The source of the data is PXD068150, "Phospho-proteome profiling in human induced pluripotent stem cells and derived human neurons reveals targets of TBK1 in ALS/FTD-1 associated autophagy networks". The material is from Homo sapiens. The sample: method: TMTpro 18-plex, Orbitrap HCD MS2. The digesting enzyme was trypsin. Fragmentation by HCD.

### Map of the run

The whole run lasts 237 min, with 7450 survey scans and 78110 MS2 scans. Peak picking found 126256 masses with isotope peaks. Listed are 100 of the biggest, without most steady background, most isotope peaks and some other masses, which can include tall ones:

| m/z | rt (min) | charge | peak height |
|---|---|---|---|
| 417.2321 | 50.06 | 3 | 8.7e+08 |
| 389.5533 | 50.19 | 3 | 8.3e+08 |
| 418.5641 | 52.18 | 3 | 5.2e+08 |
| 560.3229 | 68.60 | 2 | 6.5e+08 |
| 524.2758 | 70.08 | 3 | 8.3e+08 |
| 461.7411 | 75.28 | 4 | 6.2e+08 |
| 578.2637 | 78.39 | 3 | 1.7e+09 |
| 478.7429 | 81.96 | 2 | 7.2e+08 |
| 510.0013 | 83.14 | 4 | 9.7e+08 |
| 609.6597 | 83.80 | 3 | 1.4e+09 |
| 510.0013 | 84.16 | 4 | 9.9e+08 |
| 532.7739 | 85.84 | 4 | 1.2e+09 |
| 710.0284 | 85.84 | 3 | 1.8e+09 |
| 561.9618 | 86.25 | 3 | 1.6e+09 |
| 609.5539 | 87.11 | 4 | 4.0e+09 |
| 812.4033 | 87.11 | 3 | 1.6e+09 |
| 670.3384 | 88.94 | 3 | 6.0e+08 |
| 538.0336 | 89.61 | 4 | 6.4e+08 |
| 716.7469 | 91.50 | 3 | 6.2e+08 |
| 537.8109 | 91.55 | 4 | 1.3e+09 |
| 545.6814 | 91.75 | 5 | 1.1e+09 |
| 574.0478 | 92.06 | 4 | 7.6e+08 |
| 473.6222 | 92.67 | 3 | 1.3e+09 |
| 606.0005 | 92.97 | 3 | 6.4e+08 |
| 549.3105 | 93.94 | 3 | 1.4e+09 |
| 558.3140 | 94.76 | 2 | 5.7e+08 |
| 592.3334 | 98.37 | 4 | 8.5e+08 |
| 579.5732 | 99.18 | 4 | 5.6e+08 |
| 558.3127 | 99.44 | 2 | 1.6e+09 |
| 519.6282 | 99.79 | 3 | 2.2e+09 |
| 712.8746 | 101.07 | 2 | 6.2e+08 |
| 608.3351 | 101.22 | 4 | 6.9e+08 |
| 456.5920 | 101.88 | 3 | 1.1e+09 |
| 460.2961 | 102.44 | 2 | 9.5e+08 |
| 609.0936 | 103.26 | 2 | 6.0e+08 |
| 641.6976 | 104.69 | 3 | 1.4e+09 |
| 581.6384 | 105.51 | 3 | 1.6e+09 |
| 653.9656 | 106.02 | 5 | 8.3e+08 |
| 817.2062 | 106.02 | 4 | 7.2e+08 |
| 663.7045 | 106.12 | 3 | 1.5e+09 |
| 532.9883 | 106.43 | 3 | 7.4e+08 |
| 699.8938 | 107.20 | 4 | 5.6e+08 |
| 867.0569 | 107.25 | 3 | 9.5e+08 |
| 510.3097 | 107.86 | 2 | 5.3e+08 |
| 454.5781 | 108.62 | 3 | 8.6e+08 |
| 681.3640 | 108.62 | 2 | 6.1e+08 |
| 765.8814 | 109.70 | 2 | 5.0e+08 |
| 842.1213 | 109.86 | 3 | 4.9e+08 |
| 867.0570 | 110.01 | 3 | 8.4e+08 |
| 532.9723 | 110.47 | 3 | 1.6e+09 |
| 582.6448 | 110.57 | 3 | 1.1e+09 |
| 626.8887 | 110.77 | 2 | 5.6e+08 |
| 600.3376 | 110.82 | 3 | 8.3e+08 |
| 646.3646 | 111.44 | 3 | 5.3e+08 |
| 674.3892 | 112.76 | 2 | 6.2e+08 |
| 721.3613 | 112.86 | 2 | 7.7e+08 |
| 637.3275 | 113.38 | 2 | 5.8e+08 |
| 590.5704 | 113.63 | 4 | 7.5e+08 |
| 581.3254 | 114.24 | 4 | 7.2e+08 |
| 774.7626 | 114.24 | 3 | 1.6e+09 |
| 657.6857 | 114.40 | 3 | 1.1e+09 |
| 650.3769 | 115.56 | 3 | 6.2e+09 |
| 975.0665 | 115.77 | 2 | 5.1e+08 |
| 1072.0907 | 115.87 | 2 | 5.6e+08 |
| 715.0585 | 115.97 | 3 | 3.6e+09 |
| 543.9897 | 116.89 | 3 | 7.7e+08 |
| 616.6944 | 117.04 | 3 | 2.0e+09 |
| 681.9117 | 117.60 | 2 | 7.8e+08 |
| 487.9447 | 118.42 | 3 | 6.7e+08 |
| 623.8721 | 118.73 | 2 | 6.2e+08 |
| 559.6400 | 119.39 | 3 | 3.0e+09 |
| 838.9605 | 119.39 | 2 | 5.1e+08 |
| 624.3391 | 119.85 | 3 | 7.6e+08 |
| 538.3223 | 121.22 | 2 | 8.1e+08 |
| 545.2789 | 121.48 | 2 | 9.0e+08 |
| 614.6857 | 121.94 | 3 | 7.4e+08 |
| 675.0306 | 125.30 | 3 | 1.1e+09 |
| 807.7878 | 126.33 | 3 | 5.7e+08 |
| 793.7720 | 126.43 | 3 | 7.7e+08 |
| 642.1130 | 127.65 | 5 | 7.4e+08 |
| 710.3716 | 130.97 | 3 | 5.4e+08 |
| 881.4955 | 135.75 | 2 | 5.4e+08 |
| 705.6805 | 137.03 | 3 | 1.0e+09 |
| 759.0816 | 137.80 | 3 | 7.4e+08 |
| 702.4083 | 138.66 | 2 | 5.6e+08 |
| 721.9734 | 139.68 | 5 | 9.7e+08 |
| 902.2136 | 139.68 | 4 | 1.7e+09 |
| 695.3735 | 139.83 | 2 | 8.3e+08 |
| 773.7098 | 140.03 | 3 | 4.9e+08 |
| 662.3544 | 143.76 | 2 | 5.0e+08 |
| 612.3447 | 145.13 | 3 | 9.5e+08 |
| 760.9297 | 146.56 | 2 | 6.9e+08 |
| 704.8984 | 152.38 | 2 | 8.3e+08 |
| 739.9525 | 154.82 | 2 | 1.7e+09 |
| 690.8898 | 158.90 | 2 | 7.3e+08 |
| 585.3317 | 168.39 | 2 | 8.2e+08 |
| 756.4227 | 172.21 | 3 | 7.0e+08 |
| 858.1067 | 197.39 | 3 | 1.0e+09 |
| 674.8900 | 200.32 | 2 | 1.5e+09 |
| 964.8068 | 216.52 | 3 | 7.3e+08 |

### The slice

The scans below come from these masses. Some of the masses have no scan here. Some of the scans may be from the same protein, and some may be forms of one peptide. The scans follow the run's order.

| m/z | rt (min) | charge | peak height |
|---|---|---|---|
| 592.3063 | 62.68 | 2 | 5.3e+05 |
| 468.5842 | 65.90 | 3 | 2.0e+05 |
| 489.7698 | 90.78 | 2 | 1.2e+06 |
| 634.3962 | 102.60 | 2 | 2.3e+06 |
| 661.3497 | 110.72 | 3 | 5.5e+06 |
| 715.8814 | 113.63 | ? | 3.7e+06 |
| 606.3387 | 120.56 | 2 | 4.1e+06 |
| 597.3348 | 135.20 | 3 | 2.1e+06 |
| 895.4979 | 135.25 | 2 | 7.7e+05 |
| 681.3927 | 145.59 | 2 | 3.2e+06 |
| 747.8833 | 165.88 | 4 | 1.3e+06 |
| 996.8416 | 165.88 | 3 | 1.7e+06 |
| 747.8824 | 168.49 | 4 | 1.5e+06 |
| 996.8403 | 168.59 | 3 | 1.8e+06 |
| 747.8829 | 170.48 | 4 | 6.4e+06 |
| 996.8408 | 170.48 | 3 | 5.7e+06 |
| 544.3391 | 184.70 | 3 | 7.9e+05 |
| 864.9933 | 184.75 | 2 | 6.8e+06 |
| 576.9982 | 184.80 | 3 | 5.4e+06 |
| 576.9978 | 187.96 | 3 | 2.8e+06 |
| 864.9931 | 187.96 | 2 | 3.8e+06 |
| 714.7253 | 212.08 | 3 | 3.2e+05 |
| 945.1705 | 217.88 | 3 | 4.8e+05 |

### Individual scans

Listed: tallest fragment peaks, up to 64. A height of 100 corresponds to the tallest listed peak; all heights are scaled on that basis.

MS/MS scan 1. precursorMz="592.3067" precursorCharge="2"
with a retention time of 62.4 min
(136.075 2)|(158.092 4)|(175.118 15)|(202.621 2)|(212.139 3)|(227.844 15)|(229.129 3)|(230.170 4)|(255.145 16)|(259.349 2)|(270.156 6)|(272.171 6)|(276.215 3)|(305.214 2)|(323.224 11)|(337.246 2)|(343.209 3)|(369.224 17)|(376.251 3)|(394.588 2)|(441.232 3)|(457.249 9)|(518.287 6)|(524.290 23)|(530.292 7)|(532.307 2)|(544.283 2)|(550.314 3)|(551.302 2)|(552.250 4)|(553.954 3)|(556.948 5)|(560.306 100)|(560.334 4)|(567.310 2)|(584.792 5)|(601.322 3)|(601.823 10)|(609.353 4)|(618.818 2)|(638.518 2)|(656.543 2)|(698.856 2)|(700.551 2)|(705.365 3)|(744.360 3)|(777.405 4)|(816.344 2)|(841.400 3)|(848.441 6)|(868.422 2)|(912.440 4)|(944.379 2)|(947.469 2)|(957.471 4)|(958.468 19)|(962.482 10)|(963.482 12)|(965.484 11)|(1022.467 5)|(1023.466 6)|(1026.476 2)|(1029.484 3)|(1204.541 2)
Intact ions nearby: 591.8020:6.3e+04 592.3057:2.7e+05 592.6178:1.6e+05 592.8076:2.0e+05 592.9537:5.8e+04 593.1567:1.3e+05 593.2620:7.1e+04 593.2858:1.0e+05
Peptide matches:
#1 [+304.2071]-ASSSM[+15.9949]GAPR (likely, 70%)
#2 other (unlikely, 30%)
Source protein: Zinc finger CCCH domain-containing protein 7B (ZC3H7B, Q9UGR2), if the peptide is right
Fragment matches: y1 at 175.118, y2 at 272.171, y3 at 343.209, b1 at 376.251, b3 at 550.314, b6 at 841.400, b7 at 912.440, y1-17 at 158.092, y2-17 at 255.145, y8-64 at 744.360, b3-18 at 532.307, b6-64 at 777.405, b7-64 at 848.441, prec-64^2+ at 560.306, tag ion at 305.214

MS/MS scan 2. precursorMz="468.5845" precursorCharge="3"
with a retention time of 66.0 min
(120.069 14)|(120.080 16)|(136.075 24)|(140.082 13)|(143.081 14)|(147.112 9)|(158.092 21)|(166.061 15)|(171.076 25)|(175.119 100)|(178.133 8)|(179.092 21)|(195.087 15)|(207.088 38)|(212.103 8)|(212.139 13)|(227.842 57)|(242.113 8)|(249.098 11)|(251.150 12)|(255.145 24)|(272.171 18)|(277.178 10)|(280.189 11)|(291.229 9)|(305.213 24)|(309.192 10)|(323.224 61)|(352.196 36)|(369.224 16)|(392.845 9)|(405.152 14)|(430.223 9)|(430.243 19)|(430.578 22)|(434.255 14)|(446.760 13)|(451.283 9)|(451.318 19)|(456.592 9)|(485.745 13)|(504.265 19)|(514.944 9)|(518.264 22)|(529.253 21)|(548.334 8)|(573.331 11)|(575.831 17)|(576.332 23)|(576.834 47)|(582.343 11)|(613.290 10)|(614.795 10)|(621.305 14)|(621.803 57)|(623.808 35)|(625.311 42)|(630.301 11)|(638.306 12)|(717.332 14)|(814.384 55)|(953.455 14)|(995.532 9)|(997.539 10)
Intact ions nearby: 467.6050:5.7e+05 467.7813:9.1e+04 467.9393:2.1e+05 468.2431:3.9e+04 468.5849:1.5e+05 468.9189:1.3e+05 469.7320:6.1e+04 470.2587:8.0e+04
Peptide matches:
#1 [+304.2071]-ERPSTC[+57.0215]PPR (confident, 99%)
Source protein: ATP-dependent DNA helicase Q5 (RECQL5, O94762)
Fragment matches: y1 at 175.119, y2 at 272.171, y3 at 369.224, y4 at 529.253, y5 at 630.301, y6 at 717.332, y7 at 814.384, y8^2+ at 485.745, b1 at 434.255, b6^2+ at 518.264, y1-17 at 158.092, y2-17 at 255.145, y3-17 at 352.196, y8-17 at 953.455, b2-17 at 573.331, tag ion at 305.213

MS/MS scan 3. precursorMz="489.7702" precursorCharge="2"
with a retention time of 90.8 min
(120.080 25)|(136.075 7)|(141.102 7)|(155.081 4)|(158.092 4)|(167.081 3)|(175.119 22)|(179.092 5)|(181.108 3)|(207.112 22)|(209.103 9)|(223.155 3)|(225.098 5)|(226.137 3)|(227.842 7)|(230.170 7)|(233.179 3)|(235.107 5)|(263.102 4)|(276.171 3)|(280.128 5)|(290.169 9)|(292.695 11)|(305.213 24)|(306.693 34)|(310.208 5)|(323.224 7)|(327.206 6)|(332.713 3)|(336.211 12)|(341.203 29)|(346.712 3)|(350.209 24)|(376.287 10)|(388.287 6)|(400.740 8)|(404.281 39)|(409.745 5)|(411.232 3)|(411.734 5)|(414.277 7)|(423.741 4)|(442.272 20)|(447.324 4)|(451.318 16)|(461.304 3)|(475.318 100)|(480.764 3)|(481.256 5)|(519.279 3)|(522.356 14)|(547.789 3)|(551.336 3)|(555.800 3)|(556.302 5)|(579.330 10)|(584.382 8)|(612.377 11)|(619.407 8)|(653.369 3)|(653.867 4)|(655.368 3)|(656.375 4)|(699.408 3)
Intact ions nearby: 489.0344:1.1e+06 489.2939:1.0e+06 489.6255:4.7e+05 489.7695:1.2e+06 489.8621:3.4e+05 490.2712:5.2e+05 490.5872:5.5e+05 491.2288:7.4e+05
Peptide matches:
#1 [+304.2071]-VAHSGFG (probable, 85%)
#2 other (unlikely, 15%)
Source protein: Isoform 2 of Protein canopy homolog 2 (CNPY2, Q9Y2B0-2)
Fragment matches: y3 at 280.128, b1 at 404.281, b2 at 475.318, b3 at 612.377, b4 at 699.408, b4^2+ at 350.209, b4-18^2+ at 341.203, a1 at 376.287, a2 at 447.324, a3 at 584.382, prec-18^2+ at 480.764, prec-17^2+ at 481.256, internal-AH-28 at 181.108, internal-AH at 209.103, internal-HS at 225.098, immonium F at 120.080, tag ion at 305.213

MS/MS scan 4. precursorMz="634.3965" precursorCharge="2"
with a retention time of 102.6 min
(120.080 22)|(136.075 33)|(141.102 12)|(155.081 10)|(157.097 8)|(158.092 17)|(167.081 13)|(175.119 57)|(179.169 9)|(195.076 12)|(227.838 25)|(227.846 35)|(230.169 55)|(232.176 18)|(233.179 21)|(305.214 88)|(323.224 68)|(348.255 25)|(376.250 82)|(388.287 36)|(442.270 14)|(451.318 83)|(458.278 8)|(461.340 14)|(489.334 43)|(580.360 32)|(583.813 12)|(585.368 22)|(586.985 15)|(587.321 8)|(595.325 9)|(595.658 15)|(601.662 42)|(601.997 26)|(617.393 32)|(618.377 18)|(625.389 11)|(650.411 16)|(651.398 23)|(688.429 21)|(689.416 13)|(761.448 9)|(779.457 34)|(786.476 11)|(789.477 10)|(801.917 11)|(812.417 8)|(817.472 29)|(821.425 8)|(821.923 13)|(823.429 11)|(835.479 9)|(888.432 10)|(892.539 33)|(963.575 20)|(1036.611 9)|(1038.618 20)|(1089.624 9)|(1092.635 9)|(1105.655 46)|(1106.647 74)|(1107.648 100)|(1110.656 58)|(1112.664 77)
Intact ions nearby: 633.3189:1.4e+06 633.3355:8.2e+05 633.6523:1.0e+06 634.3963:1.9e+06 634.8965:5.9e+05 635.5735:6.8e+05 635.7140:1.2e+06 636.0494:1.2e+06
Peptide matches:
#1 [+304.2071]-ALGAAEK[+304.2071] (confident, 99%)
Source protein: TNFAIP3-interacting protein 1 (TNIP1, Q15025) (or a close relative)
Fragment matches: y1 at 451.318, y2 at 580.360, y3 at 651.398, y5 at 779.457, y6 at 892.539, b1 at 376.250, b2 at 489.334, b4 at 617.393, b5 at 688.429, b6 at 817.472, y5-18 at 761.448, a1 at 348.255, a2 at 461.340, a6 at 789.477, prec-18^2+ at 625.389, tag ion at 305.214

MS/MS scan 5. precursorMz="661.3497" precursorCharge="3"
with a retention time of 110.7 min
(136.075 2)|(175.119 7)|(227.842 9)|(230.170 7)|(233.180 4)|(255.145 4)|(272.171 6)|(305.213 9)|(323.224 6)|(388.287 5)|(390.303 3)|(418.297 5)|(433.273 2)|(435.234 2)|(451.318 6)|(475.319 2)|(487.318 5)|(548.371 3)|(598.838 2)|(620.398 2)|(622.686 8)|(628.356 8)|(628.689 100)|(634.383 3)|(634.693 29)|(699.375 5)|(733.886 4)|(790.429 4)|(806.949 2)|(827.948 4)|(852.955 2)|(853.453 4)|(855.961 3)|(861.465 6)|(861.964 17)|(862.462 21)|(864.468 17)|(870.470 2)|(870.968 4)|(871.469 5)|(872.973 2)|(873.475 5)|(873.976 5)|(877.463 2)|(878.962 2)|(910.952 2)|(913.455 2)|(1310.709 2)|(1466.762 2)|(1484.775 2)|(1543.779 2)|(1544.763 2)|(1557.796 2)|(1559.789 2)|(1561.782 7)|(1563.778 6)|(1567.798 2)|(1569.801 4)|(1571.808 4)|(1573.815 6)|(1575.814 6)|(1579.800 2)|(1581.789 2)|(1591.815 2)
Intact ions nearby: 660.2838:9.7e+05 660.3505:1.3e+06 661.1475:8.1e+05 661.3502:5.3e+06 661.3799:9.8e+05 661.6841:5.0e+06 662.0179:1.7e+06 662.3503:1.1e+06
Peptide matches:
#1 [+304.2071]-LS[+79.9663]SGGGGGGTK[+304.2071]YPR (probable, 95%)
Source protein: Serine/threonine-protein kinase SMG1 (SMG1, Q96Q15)
Fragment matches: y1 at 175.119, y2 at 272.171, y3 at 435.234, y9^2+ at 598.838, y11 at 1310.709, y12^2+ at 699.375, b1 at 418.297, y2-17 at 255.145, y13-98 at 1466.762, y13-98^2+ at 733.886, b2-98 at 487.318, b12-98^2+ at 806.949, a1 at 390.303, prec-98^3+ at 628.689, immonium Y at 136.075, tag ion at 305.213

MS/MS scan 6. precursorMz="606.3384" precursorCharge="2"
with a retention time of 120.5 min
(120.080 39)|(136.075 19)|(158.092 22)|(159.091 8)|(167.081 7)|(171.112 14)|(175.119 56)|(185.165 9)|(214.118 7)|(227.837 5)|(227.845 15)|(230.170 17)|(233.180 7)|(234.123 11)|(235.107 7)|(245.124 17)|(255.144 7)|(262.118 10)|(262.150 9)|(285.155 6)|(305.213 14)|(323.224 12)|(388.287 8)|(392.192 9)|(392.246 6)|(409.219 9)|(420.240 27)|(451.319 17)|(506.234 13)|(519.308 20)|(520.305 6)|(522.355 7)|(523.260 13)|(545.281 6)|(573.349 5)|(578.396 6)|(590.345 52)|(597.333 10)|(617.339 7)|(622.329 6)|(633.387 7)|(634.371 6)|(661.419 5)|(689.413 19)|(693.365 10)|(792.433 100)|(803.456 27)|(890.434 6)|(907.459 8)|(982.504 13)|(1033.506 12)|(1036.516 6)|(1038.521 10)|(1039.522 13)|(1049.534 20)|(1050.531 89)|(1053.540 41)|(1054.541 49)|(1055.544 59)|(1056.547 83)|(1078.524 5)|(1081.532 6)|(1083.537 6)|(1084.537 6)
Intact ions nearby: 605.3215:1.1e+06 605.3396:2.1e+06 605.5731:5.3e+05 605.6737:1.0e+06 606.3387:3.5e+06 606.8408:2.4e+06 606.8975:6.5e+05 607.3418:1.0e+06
Peptide matches:
#1 [+304.2071]-DVAVNFSR (confident, 99%)
Source protein: Zinc finger protein 483 (ZNF483, Q8TF39)
Fragment matches: y1 at 175.119, y2 at 262.150, y3 at 409.219, y4 at 523.260, y5 at 622.329, y6 at 693.365, y7 at 792.433, b1 at 420.240, b2 at 519.308, b3 at 590.345, b4 at 689.413, b5 at 803.456, y1-17 at 158.092, y2-17 at 245.124, y3-17 at 392.192, y4-17 at 506.234, a1 at 392.246, a4 at 661.419, prec-18^2+ at 597.333, internal-VA at 171.112, internal-VN at 214.118, internal-NF-28 at 234.123, internal-FS at 235.107, internal-NF at 262.118, internal-AVN at 285.155, immonium F at 120.080, tag ion at 305.213

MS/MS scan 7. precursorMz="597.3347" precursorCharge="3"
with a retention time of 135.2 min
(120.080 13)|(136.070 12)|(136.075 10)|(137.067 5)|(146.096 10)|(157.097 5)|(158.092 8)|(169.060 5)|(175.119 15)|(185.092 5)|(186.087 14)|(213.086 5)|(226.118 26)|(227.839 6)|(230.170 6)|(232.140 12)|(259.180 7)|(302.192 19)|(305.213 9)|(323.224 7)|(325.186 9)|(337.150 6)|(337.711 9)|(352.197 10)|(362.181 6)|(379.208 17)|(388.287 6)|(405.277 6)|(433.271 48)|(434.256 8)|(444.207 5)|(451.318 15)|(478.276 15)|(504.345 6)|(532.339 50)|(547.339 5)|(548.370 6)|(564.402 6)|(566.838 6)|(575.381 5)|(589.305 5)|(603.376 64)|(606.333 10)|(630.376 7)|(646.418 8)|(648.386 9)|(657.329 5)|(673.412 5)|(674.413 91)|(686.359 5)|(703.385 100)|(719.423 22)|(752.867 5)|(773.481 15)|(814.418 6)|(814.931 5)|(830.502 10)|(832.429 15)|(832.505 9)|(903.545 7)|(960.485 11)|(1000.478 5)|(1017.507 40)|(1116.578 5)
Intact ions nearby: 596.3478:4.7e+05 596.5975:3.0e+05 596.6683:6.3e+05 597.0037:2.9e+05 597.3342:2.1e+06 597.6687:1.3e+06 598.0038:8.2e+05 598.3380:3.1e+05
Peptide matches:
#1 [+304.2071]-QVAAVGQEPQVFGR (confident, 99%)
Source protein: Isoform 2 of Antigen peptide transporter 1 (TAP1, Q03518-2) (or a close relative)
Fragment matches: y1 at 175.119, y2 at 232.140, y3 at 379.208, y4 at 478.276, y5 at 606.333, y6 at 703.385, y6^2+ at 352.197, y7 at 832.429, y8 at 960.485, y9 at 1017.507, y10 at 1116.578, b1 at 433.271, b2 at 532.339, b3 at 603.376, b4 at 674.413, b5 at 773.481, b6 at 830.502, y1-17 at 158.092, y3-17 at 362.181, y5-17 at 589.305, y6-17 at 686.359, y7-18 at 814.418, y9-17 at 1000.478, a1 at 405.277, a2 at 504.345, a3 at 575.381, a4 at 646.418, internal-VG at 157.097, internal-GQ at 186.087, internal-PQ at 226.118, internal-PQV at 325.186, immonium F at 120.080, tag ion at 305.213

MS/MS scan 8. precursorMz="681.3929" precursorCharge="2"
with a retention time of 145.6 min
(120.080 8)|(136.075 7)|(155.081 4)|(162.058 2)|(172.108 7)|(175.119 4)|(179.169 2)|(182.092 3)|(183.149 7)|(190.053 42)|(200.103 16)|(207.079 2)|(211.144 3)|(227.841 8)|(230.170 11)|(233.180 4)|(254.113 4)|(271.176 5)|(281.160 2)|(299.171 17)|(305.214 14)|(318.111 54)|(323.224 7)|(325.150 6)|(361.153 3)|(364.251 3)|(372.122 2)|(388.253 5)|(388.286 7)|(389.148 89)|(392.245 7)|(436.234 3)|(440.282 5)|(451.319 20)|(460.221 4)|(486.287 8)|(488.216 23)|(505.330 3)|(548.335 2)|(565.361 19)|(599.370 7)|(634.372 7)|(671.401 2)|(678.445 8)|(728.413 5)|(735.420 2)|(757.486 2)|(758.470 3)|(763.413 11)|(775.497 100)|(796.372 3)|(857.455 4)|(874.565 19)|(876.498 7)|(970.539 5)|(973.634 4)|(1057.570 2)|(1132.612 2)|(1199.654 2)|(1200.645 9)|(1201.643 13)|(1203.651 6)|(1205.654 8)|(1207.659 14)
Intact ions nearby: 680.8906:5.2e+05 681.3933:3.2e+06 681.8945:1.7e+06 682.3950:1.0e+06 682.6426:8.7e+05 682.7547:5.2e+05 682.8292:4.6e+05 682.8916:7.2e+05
Peptide matches:
#1 [+42.0106]-M[+15.9949]QAVVPLNK[+304.2071] (confident, 99%)
Source protein: Zinc finger protein 483 (ZNF483, Q8TF39)
Fragment matches: y1 at 451.319, y2 at 565.361, y3 at 678.445, y4 at 775.497, y4^2+ at 388.253, y5 at 874.565, y6 at 973.634, b1 at 190.053, b2 at 318.111, b3 at 389.148, b4 at 488.216, y2-17 at 548.335, y4-18 at 757.486, y4-17 at 758.470, b2-64 at 254.113, b3-64 at 325.150, b3-17 at 372.122, a1 at 162.058, a3 at 361.153, a4 at 460.221, internal-QA-28 at 172.108, internal-PL-28 at 183.149, internal-QA at 200.103, internal-PL at 211.144, internal-QAV at 299.171, tag ion at 305.214

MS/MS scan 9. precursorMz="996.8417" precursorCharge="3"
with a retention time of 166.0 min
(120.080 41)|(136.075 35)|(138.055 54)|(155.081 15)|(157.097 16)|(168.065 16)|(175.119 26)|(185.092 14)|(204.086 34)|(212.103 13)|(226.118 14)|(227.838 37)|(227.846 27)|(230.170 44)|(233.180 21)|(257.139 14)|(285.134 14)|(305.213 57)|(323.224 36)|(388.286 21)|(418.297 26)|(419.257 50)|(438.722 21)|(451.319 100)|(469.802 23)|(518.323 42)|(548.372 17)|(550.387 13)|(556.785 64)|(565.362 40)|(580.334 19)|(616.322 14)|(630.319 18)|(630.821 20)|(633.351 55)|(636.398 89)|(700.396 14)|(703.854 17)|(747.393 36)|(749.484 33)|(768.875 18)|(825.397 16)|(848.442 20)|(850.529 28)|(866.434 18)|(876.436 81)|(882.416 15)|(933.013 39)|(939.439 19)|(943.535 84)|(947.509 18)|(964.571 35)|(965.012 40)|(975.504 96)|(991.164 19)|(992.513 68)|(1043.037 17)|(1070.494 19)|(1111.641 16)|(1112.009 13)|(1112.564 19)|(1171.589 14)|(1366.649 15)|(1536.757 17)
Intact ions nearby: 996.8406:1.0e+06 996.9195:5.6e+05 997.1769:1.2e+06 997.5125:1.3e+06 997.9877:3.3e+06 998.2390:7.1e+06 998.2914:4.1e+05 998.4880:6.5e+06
Peptide matches:
#1 [+304.2071]-NVN[+0.9840]NEVHFFENNNFNTIANK[+304.2071] (confident, 98%)
Source protein: Eukaryotic translation initiation factor 2A (EIF2A, Q9BY44)
Fragment matches: y1 at 451.319, y2 at 565.362, y3 at 636.398, y4 at 749.484, y5 at 850.529, y6 at 964.571, y7 at 1111.641, b1 at 419.257, b2 at 518.323, b3 at 633.351, b4 at 747.393, b5 at 876.436, b6 at 975.504, b7 at 1112.564, b7^2+ at 556.785, b8^2+ at 630.319, b9^2+ at 703.854, b11^2+ at 825.397, b12^2+ at 882.416, b13^2+ at 939.439, b3-17 at 616.322, b16-17^2+ at 1112.009, a5 at 848.442, a6 at 947.509, prec-17^3+ at 991.164, internal-HF-28 at 257.139, internal-HF at 285.134, immonium F at 120.080, tag ion at 305.213, b8^2+ 13C at 630.821

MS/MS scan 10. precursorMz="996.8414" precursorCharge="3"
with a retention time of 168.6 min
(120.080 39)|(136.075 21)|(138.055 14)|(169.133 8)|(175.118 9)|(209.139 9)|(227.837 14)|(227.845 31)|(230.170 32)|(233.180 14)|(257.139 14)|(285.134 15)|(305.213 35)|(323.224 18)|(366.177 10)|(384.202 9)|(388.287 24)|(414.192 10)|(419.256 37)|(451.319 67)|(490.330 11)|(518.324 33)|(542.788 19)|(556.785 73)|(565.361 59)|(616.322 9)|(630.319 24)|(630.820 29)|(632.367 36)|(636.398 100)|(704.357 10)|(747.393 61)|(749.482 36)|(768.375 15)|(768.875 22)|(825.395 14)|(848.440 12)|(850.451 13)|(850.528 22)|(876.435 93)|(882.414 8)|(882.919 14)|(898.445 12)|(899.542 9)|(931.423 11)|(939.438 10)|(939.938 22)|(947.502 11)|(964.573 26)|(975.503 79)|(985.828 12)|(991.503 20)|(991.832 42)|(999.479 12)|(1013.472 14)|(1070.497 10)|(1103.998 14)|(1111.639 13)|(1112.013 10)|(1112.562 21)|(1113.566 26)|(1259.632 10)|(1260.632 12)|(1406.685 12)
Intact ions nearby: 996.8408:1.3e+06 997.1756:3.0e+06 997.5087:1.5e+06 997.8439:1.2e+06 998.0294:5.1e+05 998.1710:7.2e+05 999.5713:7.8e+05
The same precursor as scan 9, but 3 min later. A modification may sit on another residue here, which would move the fragments between the two sites. Shared peaks include scan 9's b13^2+, y1, y2, y3, y4, y5, y6 and y7.
Peptide matches:
#1 [+304.2071]-NVNN[+0.9840]EVHFFENNNFNTIANK[+304.2071] (probable, 95%)
Source protein: Eukaryotic translation initiation factor 2A (EIF2A, Q9BY44)
Fragment matches: y1 at 451.319, y2 at 565.361, y3 at 636.398, y4 at 749.482, y5 at 850.528, y6 at 964.573, y7 at 1111.639, b1 at 419.256, b2 at 518.324, b3 at 632.367, b4 at 747.393, b5 at 876.435, b6 at 975.503, b7 at 1112.562, b7^2+ at 556.785, b8 at 1259.632, b8^2+ at 630.319, b10^2+ at 768.375, b11^2+ at 825.395, b12^2+ at 882.414, b13^2+ at 939.438, b16-17^2+ at 1112.013, a2 at 490.330, a5 at 848.440, internal-HF-28 at 257.139, internal-HF at 285.134, internal-EVH at 366.177, internal-VHF at 384.202, immonium F at 120.080, tag ion at 305.213, b8^2+ 13C at 630.820, b10^2+ 13C at 768.875, b12^2+ 13C at 882.919, b13^2+ 13C at 939.938, b7 13C at 1113.566, b8 13C at 1260.632

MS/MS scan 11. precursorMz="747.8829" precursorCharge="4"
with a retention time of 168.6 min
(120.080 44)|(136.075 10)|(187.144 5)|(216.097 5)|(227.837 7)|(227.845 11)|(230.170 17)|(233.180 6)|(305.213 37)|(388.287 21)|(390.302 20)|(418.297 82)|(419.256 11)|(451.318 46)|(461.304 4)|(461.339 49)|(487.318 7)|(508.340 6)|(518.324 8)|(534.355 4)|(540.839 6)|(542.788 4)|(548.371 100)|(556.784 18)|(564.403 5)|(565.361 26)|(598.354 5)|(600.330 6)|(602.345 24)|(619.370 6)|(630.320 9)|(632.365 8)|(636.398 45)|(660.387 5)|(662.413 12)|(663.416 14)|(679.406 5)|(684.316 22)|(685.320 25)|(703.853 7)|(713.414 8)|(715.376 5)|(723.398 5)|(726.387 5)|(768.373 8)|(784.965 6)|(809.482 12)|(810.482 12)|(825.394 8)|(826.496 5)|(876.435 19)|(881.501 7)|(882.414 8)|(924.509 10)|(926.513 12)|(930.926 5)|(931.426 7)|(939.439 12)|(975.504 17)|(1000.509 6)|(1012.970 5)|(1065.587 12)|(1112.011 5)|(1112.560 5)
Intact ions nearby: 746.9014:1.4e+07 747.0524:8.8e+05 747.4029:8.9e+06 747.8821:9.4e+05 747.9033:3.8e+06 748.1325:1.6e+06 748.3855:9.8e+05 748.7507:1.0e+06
Same neutral mass as scan 10, in a different charge state and at about the same time. Recurring here: that scan's b8^2+, b10^2+, b11^2+, b12^2+, b13^2+, y1, y2 and y3.
Peptide matches:
#1 [+304.2071]-NVNN[+0.9840]EVHFFENNNFNTIANK[+304.2071] (probable, 90%)
#2 [+304.2071]-NVN[+0.9840]NEVHFFENNNFNTIANK[+304.2071] (unlikely, 5%)
Source protein: Eukaryotic translation initiation factor 2A (EIF2A, Q9BY44)
Fragment matches for the first candidate: y1 at 451.318, y2 at 565.361, y3 at 636.398, b1 at 419.256, b2 at 518.324, b3 at 632.365, b5 at 876.435, b6 at 975.504, b7 at 1112.560, b7^2+ at 556.784, b8^2+ at 630.320, b9^2+ at 703.853, b10^2+ at 768.373, b11^2+ at 825.394, b12^2+ at 882.414, b13^2+ at 939.439, b14^2+ at 1012.970, y3-17 at 619.370, b13-17^2+ at 930.926, b16-17^2+ at 1112.011, immonium F at 120.080, tag ion at 305.213, b13-17^2+ 13C at 931.426

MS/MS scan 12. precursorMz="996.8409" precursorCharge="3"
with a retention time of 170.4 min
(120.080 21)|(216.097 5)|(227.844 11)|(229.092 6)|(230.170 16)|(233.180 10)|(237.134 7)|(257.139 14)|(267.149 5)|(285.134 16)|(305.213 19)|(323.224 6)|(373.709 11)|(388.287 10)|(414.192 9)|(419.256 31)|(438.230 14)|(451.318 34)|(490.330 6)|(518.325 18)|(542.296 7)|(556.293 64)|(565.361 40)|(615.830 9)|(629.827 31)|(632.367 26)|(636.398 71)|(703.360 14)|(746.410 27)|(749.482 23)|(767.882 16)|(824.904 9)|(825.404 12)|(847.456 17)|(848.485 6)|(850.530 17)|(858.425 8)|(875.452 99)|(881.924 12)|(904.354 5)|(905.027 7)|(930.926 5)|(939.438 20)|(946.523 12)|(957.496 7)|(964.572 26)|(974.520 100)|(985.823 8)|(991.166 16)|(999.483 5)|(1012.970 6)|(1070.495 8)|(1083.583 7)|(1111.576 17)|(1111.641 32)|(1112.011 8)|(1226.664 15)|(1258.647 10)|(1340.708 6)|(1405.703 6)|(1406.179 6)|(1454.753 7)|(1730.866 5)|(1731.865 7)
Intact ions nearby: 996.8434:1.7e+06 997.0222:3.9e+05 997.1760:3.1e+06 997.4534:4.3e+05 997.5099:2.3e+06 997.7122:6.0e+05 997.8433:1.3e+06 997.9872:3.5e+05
The same precursor as scan 10, but 2 min later. A modification may sit on another residue here, which would move the fragments between the two sites. Shared peaks include scan 10's b13^2+, y1, y2, y3, y4, y5, y6 and y7.
Peptide matches:
#1 [+304.2071]-NVNNEVHFFENNN[+0.9840]FNTIANK[+304.2071] (confident, 98%)
Source protein: Eukaryotic translation initiation factor 2A (EIF2A, Q9BY44)
Fragment matches: y1 at 451.318, y2 at 565.361, y3 at 636.398, y4 at 749.482, y5 at 850.530, y6 at 964.572, y7 at 1111.641, y8 at 1226.664, y9 at 1340.708, y10 at 1454.753, y12 at 1730.866, b1 at 419.256, b2 at 518.325, b3 at 632.367, b4 at 746.410, b5 at 875.452, b6 at 974.520, b7 at 1111.576, b7^2+ at 556.293, b8 at 1258.647, b8^2+ at 629.827, b9 at 1405.703, b9^2+ at 703.360, b10^2+ at 767.882, b11^2+ at 824.904, b12^2+ at 881.924, b13^2+ at 939.438, b14^2+ at 1012.970, y14-17^2+ at 999.483, b5-17 at 858.425, b6-17 at 957.496, b13-17^2+ at 930.926, b16-17^2+ at 1112.011, a2 at 490.330, a5 at 847.456, a6 at 946.523, a7 at 1083.583, prec-17^3+ at 991.166, internal-NT at 216.097, internal-NN at 229.092, internal-VH at 237.134, internal-HF-28 at 257.139, internal-HF at 285.134, immonium F at 120.080, tag ion at 305.213, b11^2+ 13C at 825.404, y12 13C at 1731.865

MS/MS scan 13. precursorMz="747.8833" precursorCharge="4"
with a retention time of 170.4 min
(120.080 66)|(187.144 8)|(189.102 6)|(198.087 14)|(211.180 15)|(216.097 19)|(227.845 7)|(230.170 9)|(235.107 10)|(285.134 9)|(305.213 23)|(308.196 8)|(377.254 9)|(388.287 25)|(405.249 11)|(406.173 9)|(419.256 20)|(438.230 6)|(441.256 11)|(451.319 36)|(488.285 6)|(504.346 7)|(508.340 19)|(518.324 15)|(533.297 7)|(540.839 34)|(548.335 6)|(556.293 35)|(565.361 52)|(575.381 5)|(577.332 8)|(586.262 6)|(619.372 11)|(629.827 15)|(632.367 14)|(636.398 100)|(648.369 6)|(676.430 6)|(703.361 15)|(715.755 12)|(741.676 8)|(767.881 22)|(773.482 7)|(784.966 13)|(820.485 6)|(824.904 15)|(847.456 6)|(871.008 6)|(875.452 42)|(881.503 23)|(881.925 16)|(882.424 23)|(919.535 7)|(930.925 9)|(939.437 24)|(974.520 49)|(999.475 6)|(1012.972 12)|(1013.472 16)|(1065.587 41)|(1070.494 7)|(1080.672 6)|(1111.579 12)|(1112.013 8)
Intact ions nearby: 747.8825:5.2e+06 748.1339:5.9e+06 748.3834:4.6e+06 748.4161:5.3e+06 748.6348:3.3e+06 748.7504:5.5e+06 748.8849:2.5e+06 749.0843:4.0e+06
The same neutral mass as scan 9, at another charge, but 4 min later. A modification may sit on another residue here, which would move the fragments between the two sites. Recurring here: scan 9's b1, b2, b13^2+, y1, y2 and y3.
Peptide matches:
#1 [+304.2071]-NVNNEVHFFENNN[+0.9840]FNTIANK[+304.2071] (likely, 65%)
#2 [+304.2071]-NVNNEVHFFENN[+0.9840]NFNTIANK[+304.2071] (unlikely, 25%)
Source protein: Eukaryotic translation initiation factor 2A (EIF2A, Q9BY44)
Fragment matches for the first candidate: y1 at 451.319, y2 at 565.361, y3 at 636.398, b1 at 419.256, b2 at 518.324, b3 at 632.367, b5 at 875.452, b6 at 974.520, b7 at 1111.579, b7^2+ at 556.293, b8^2+ at 629.827, b9^2+ at 703.361, b10^2+ at 767.881, b11^2+ at 824.904, b12^2+ at 881.925, b13^2+ at 939.437, b14^2+ at 1012.972, y2-17 at 548.335, y3-17 at 619.372, y14-17^2+ at 999.475, b13-17^2+ at 930.925, b16-17^2+ at 1112.013, a5 at 847.456, internal-NT-18 at 198.087, internal-NT at 216.097, internal-HF at 285.134, immonium F at 120.080, tag ion at 305.213, b12^2+ 13C at 882.424, b14^2+ 13C at 1013.472

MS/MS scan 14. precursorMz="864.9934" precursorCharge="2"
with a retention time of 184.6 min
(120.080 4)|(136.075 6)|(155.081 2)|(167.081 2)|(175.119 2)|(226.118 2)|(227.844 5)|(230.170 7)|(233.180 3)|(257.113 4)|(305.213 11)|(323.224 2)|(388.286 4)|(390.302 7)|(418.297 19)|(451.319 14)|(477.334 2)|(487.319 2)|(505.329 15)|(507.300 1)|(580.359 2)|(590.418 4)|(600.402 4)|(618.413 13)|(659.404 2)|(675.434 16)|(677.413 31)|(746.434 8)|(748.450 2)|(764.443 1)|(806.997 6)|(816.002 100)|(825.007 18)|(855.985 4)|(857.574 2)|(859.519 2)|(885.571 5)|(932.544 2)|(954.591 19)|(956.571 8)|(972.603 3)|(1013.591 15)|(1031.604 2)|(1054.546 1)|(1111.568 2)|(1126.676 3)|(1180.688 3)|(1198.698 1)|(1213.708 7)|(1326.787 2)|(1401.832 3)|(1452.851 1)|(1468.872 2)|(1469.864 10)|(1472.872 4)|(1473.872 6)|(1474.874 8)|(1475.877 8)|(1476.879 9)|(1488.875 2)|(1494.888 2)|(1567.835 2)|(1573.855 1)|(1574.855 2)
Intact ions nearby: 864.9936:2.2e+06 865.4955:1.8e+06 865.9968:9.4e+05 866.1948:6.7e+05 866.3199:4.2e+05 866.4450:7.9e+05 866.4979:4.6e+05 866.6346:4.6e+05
Peptide matches:
#1 [+304.2071]-LSLGPLS[+79.9663]PEK[+304.2071] (confident, 99%)
Source protein: Proline/serine-rich coiled-coil protein 1 (PSRC1, Q6PGN9)
Fragment matches: y1 at 451.319, y2 at 580.359, y3 at 677.413, y6 at 1054.546, y7 at 1111.568, b1 at 418.297, b2 at 505.329, b3 at 618.413, b4 at 675.434, b6 at 885.571, y3-18 at 659.404, y4-98 at 746.434, y5-98 at 859.519, y6-98 at 956.571, y7-98 at 1013.591, y7-98^2+ at 507.300, y8-98 at 1126.676, y9-98 at 1213.708, b2-18 at 487.319, b3-18 at 600.402, b7-98 at 954.591, b9-98 at 1180.688, a1 at 390.302, a2 at 477.334, a3 at 590.418, a6 at 857.574, prec-98^2+ at 816.002, prec-18^2+ at 855.985, internal-GP at 155.081, tag ion at 305.213

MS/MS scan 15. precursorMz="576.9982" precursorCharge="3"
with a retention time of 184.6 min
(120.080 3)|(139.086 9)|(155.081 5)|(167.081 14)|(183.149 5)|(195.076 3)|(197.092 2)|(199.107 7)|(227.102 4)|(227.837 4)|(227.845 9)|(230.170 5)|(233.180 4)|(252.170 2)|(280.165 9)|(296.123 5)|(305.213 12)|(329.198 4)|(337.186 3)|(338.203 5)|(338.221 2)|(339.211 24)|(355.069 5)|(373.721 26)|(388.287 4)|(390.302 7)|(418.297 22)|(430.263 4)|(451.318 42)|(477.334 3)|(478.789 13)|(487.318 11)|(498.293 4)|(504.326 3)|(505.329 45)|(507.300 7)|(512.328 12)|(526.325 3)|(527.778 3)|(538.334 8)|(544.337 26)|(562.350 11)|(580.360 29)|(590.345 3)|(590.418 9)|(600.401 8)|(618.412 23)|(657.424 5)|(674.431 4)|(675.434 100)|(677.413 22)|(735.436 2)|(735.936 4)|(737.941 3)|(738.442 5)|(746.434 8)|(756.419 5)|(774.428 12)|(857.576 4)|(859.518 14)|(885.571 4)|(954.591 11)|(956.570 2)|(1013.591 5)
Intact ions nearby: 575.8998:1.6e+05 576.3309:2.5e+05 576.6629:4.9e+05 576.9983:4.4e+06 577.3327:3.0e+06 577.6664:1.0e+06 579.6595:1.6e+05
The same neutral mass as scan 14, at another charge and at about the same time. Shared peaks include scan 14's b1, b2, b3, b4, b6, y1, y2 and y3.
Peptide matches:
#1 [+304.2071]-LSLGPLS[+79.9663]PEK[+304.2071] (confident, 99%)
Source protein: Proline/serine-rich coiled-coil protein 1 (PSRC1, Q6PGN9)
Fragment matches: y1 at 451.318, y2 at 580.360, y3 at 677.413, y3^2+ at 339.211, y6^2+ at 527.778, b1 at 418.297, b2 at 505.329, b3 at 618.412, b4 at 675.434, b6 at 885.571, y2-18 at 562.350, y4-98 at 746.434, y4-98^2+ at 373.721, y5-98 at 859.518, y5-98^2+ at 430.263, y6-98 at 956.570, y6-98^2+ at 478.789, y7-98 at 1013.591, y7-98^2+ at 507.300, b2-18 at 487.318, b3-18 at 600.401, b4-18 at 657.424, b7-98 at 954.591, a1 at 390.302, a2 at 477.334, a3 at 590.418, a6 at 857.576, prec-98^3+ at 544.337, internal-GP at 155.081, internal-PE-28 at 199.107, internal-PE at 227.102, tag ion at 305.213

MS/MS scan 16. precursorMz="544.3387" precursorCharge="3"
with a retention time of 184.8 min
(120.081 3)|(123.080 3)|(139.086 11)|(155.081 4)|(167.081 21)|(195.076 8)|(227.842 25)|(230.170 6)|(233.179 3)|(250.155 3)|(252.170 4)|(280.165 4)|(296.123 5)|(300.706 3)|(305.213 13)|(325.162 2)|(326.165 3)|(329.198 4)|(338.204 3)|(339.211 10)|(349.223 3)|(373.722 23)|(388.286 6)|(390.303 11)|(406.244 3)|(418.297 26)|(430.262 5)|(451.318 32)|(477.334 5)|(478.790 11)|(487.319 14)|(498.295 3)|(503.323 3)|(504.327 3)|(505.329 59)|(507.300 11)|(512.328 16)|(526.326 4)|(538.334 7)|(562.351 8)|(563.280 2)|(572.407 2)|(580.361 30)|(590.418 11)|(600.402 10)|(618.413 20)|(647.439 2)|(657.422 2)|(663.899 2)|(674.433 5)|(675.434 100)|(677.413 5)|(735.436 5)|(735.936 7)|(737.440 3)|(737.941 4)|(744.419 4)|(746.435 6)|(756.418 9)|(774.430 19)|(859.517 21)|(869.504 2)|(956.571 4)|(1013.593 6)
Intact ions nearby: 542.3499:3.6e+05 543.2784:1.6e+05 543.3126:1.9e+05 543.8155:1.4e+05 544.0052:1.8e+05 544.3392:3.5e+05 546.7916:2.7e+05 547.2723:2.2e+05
Relative to scan 14, the neutral mass is about 97.98 Da lighter. Shared peaks include scan 14's b1, b2, b3, b4, y1, y2 and y3. Shifted by that mass: that scan's y6 to 956.571, y7 to 1013.593.
Peptide matches:
#1 [+304.2071]-LSLGPLS[-18.0106]PEK[+304.2071] (probable, 90%)
Source protein: Proline/serine-rich coiled-coil protein 1 (PSRC1, Q6PGN9)
Fragment matches: y1 at 451.318, y2 at 580.361, y3 at 677.413, y3^2+ at 339.211, y4 at 746.435, y4^2+ at 373.722, y5 at 859.517, y5^2+ at 430.262, y6 at 956.571, y6^2+ at 478.790, y7 at 1013.593, y7^2+ at 507.300, b1 at 418.297, b2 at 505.329, b3 at 618.413, b4 at 675.434, y2-18 at 562.351, y7-18^2+ at 498.295, b2-18 at 487.319, b3-18 at 600.402, b4-18 at 657.422, a1 at 390.303, a2 at 477.334, a3 at 590.418, a4 at 647.439, prec-18^3+ at 538.334, internal-S[-18.0106]P-28 at 139.086, internal-GP at 155.081, internal-S[-18.0106]P at 167.081, internal-PLS[-18.0106] at 280.165, internal-S[-18.0106]PE at 296.123, tag ion at 305.213

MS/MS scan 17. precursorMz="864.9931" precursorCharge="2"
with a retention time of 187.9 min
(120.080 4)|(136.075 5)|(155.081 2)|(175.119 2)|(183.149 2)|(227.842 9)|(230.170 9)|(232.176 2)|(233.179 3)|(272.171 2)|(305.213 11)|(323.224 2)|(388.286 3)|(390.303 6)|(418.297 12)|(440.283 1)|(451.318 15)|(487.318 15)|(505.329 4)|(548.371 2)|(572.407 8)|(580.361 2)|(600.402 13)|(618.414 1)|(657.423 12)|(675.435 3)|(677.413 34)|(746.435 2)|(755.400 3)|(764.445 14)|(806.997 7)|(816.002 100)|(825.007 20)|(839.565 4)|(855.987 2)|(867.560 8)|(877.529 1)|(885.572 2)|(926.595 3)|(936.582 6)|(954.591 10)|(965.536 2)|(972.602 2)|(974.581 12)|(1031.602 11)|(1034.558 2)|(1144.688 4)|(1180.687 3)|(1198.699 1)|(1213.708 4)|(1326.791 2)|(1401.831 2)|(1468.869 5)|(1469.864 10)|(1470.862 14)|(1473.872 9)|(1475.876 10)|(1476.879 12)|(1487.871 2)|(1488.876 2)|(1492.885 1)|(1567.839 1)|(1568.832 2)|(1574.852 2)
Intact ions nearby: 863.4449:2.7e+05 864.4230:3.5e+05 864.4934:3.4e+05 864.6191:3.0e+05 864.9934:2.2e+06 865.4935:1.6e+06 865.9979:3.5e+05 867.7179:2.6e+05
The same precursor as scan 14, but 3 min later. A modification may sit on another residue here, which would move the fragments between the two sites. Recurring here: that scan's b1, y1, y2 and y3.
Peptide matches:
#1 [+304.2071]-LS[+79.9663]LGPLSPEK[+304.2071] (confident, 99%)
Source protein: Proline/serine-rich coiled-coil protein 1 (PSRC1, Q6PGN9)
Fragment matches: y1 at 451.318, y2 at 580.361, y3 at 677.413, y4 at 764.445, y5 at 877.529, y6 at 974.581, y7 at 1031.602, y8 at 1144.688, b1 at 418.297, b4 at 755.400, b6 at 965.536, y4-18 at 746.435, y9-98 at 1213.708, b2-98 at 487.318, b3-98 at 600.402, b4-98 at 657.423, b6-98 at 867.560, b7-98 at 954.591, b7-18 at 1034.558, b9-98 at 1180.687, a1 at 390.303, prec-98^2+ at 816.002, prec-18^2+ at 855.987, internal-GP at 155.081, tag ion at 305.213

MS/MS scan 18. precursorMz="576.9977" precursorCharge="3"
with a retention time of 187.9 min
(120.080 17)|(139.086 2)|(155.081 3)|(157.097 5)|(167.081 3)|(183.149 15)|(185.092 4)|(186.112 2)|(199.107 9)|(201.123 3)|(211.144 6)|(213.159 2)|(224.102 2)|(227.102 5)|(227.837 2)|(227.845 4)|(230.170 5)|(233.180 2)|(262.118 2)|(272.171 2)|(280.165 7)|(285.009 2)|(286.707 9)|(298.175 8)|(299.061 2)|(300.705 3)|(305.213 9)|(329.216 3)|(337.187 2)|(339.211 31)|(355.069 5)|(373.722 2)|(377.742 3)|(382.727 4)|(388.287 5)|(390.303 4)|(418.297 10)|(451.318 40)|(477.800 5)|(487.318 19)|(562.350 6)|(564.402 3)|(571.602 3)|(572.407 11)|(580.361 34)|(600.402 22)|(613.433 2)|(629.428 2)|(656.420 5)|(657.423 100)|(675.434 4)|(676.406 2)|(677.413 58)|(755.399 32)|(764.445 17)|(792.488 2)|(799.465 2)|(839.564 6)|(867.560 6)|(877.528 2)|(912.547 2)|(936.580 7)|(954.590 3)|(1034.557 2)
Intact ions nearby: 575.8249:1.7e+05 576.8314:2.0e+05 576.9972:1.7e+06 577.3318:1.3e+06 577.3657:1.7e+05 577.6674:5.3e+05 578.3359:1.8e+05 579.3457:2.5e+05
Same neutral mass as scan 17, in a different charge state and at about the same time. Recurring here: that scan's b1, b4, y1, y2, y3, y4 and y5.
Peptide matches:
#1 [+304.2071]-LS[+79.9663]LGPLSPEK[+304.2071] (confident, 99%)
Source protein: Proline/serine-rich coiled-coil protein 1 (PSRC1, Q6PGN9)
Fragment matches: y1 at 451.318, y2 at 580.361, y3 at 677.413, y3^2+ at 339.211, y4 at 764.445, y4^2+ at 382.727, y5 at 877.528, b1 at 418.297, b4 at 755.399, y2-18 at 562.350, y4-18^2+ at 373.722, b2-98 at 487.318, b3-98 at 600.402, b4-98 at 657.423, b6-98 at 867.560, b7-98 at 954.590, b7-18 at 1034.557, a1 at 390.303, internal-GP at 155.081, internal-SP-28 at 157.097, internal-SP-18 at 167.081, internal-PL-28 at 183.149, internal-SP at 185.092, internal-PE-28 at 199.107, internal-LS at 201.123, internal-PL at 211.144, internal-PE at 227.102, internal-PLS-18 at 280.165, internal-PLS at 298.175, tag ion at 305.213

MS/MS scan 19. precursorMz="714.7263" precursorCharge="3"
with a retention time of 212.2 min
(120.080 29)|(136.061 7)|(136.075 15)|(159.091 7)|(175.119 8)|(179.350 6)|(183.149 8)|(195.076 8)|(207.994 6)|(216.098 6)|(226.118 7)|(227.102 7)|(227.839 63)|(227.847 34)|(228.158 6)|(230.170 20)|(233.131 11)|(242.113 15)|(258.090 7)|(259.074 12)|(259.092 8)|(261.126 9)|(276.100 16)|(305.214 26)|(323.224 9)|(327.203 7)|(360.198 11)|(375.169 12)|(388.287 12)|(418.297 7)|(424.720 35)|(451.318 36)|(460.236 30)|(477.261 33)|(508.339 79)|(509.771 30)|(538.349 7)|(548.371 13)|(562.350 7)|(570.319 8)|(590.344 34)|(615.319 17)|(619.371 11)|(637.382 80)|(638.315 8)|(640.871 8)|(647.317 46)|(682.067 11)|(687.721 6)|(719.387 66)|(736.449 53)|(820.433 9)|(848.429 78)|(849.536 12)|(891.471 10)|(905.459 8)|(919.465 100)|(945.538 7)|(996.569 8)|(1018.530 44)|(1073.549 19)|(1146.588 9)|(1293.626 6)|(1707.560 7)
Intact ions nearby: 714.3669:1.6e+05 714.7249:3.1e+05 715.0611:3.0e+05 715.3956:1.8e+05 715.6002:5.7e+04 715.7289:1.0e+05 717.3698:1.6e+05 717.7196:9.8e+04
Peptide matches:
#1 [+304.2071]-GDLEEAVQM[+15.9949]LVEGK[+304.2071] (confident, 99%)
Source protein: CUE domain-containing protein 2 (CUEDC2, Q9H467)
Fragment matches: y1 at 451.318, y2 at 508.339, y3 at 637.382, y4 at 736.449, y5 at 849.536, y6 at 996.569, b2 at 477.261, b3 at 590.344, b4 at 719.387, b5 at 848.429, b6 at 919.465, b7 at 1018.530, b8 at 1146.588, b9 at 1293.626, y3-18 at 619.371, a3 at 562.350, a5 at 820.433, a6 at 891.471, internal-M[+15.9949]L-28 at 233.131, internal-EE at 259.092, internal-M[+15.9949]L at 261.126, internal-QM[+15.9949] at 276.100, internal-VQM[+15.9949] at 375.169, tag ion at 305.214

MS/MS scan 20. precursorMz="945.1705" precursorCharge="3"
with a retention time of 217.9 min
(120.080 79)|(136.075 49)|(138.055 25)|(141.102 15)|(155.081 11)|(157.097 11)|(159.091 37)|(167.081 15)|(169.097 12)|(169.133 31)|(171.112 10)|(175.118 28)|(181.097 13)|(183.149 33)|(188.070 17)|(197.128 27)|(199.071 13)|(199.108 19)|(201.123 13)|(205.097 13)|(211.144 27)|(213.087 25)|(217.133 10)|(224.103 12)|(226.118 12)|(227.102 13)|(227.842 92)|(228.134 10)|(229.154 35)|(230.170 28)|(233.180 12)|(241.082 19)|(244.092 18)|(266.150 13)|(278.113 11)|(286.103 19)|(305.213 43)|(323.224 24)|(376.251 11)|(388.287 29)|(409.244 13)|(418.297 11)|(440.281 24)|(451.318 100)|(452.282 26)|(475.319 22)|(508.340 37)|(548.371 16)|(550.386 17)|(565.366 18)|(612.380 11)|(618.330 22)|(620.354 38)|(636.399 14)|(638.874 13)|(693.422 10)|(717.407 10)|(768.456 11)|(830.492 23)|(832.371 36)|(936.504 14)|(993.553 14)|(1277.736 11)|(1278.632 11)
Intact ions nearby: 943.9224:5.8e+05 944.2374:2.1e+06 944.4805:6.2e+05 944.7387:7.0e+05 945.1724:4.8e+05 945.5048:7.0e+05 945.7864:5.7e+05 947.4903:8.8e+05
Peptide matches:
#1 [+304.2071]-SLDPLYNQVLLFPES[+79.9663]PQGK[+304.2071] (probable, 90%)
Source protein: Regulating synaptic membrane exocytosis protein 4 (RIMS4, Q9H426)
Fragment matches: y1 at 451.318, y2 at 508.340, y3 at 636.399, b3 at 620.354, b4 at 717.407, b5 at 830.492, b6 at 993.553, immonium F at 120.080, immonium Y at 136.075, tag ion at 305.213

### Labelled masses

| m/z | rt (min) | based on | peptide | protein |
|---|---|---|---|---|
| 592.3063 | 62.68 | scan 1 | [+304.2071]-ASSSM[+15.9949]GAPR (uncertain) | ZC3H7B, if the peptide is right |
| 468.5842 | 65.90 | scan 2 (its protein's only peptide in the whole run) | [+304.2071]-ERPSTC[+57.0215]PPR | RECQL5 (rests on one peptide) |
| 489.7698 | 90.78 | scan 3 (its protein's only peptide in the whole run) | [+304.2071]-VAHSGFG | CNPY2 (rests on one peptide) |
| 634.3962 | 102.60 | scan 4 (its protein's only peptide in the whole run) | [+304.2071]-ALGAAEK[+304.2071] | TNIP1 (or a close relative) (rests on one peptide) |
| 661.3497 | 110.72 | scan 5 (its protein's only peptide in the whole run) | [+304.2071]-LS[+79.9663]SGGGGGGTK[+304.2071]YPR | SMG1 (rests on one peptide) |
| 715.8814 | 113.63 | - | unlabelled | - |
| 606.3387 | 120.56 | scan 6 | [+304.2071]-DVAVNFSR | ZNF483 |
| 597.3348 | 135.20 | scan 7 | [+304.2071]-QVAAVGQEPQVFGR | TAP1 (or a close relative) |
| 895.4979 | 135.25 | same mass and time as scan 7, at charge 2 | [+304.2071]-QVAAVGQEPQVFGR | TAP1 (or a close relative) |
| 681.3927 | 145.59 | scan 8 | [+42.0106]-M[+15.9949]QAVVPLNK[+304.2071] | ZNF483 |
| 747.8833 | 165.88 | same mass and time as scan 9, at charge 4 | [+304.2071]-NVN[+0.9840]NEVHFFENNNFNTIANK[+304.2071] | EIF2A |
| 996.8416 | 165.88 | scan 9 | [+304.2071]-NVN[+0.9840]NEVHFFENNNFNTIANK[+304.2071] | EIF2A |
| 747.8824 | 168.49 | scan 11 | [+304.2071]-NVNN[+0.9840]EVHFFENNNFNTIANK[+304.2071] (site uncertain) | EIF2A |
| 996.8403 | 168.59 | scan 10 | [+304.2071]-NVNN[+0.9840]EVHFFENNNFNTIANK[+304.2071] | EIF2A |
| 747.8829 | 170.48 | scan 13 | [+304.2071]-NVNNEVHFFENNN[+0.9840]FNTIANK[+304.2071] (site uncertain) | EIF2A |
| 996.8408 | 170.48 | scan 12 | [+304.2071]-NVNNEVHFFENNN[+0.9840]FNTIANK[+304.2071] | EIF2A |
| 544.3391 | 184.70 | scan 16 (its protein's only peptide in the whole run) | [+304.2071]-LSLGPLS[-18.0106]PEK[+304.2071] | PSRC1 (rests on one peptide) |
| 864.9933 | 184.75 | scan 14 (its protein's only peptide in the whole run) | [+304.2071]-LSLGPLS[+79.9663]PEK[+304.2071] | PSRC1 (rests on one peptide) |
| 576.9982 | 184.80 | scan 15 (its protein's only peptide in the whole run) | [+304.2071]-LSLGPLS[+79.9663]PEK[+304.2071] | PSRC1 (rests on one peptide) |
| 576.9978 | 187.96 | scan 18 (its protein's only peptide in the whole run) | [+304.2071]-LS[+79.9663]LGPLSPEK[+304.2071] | PSRC1 (rests on one peptide) |
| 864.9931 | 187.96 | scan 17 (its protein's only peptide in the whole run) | [+304.2071]-LS[+79.9663]LGPLSPEK[+304.2071] | PSRC1 (rests on one peptide) |
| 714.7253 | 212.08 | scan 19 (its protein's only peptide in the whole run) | [+304.2071]-GDLEEAVQM[+15.9949]LVEGK[+304.2071] | CUEDC2 (rests on one peptide) |
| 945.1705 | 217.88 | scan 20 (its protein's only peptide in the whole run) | [+304.2071]-SLDPLYNQVLLFPES[+79.9663]PQGK[+304.2071] | RIMS4 (rests on one peptide) |

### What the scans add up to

- Scans 6 and 8: 2 peptides of Zinc finger protein 483 (ZNF483, Q8TF39). These scans cover residues 1-9 and 174-181 of its 744 residues.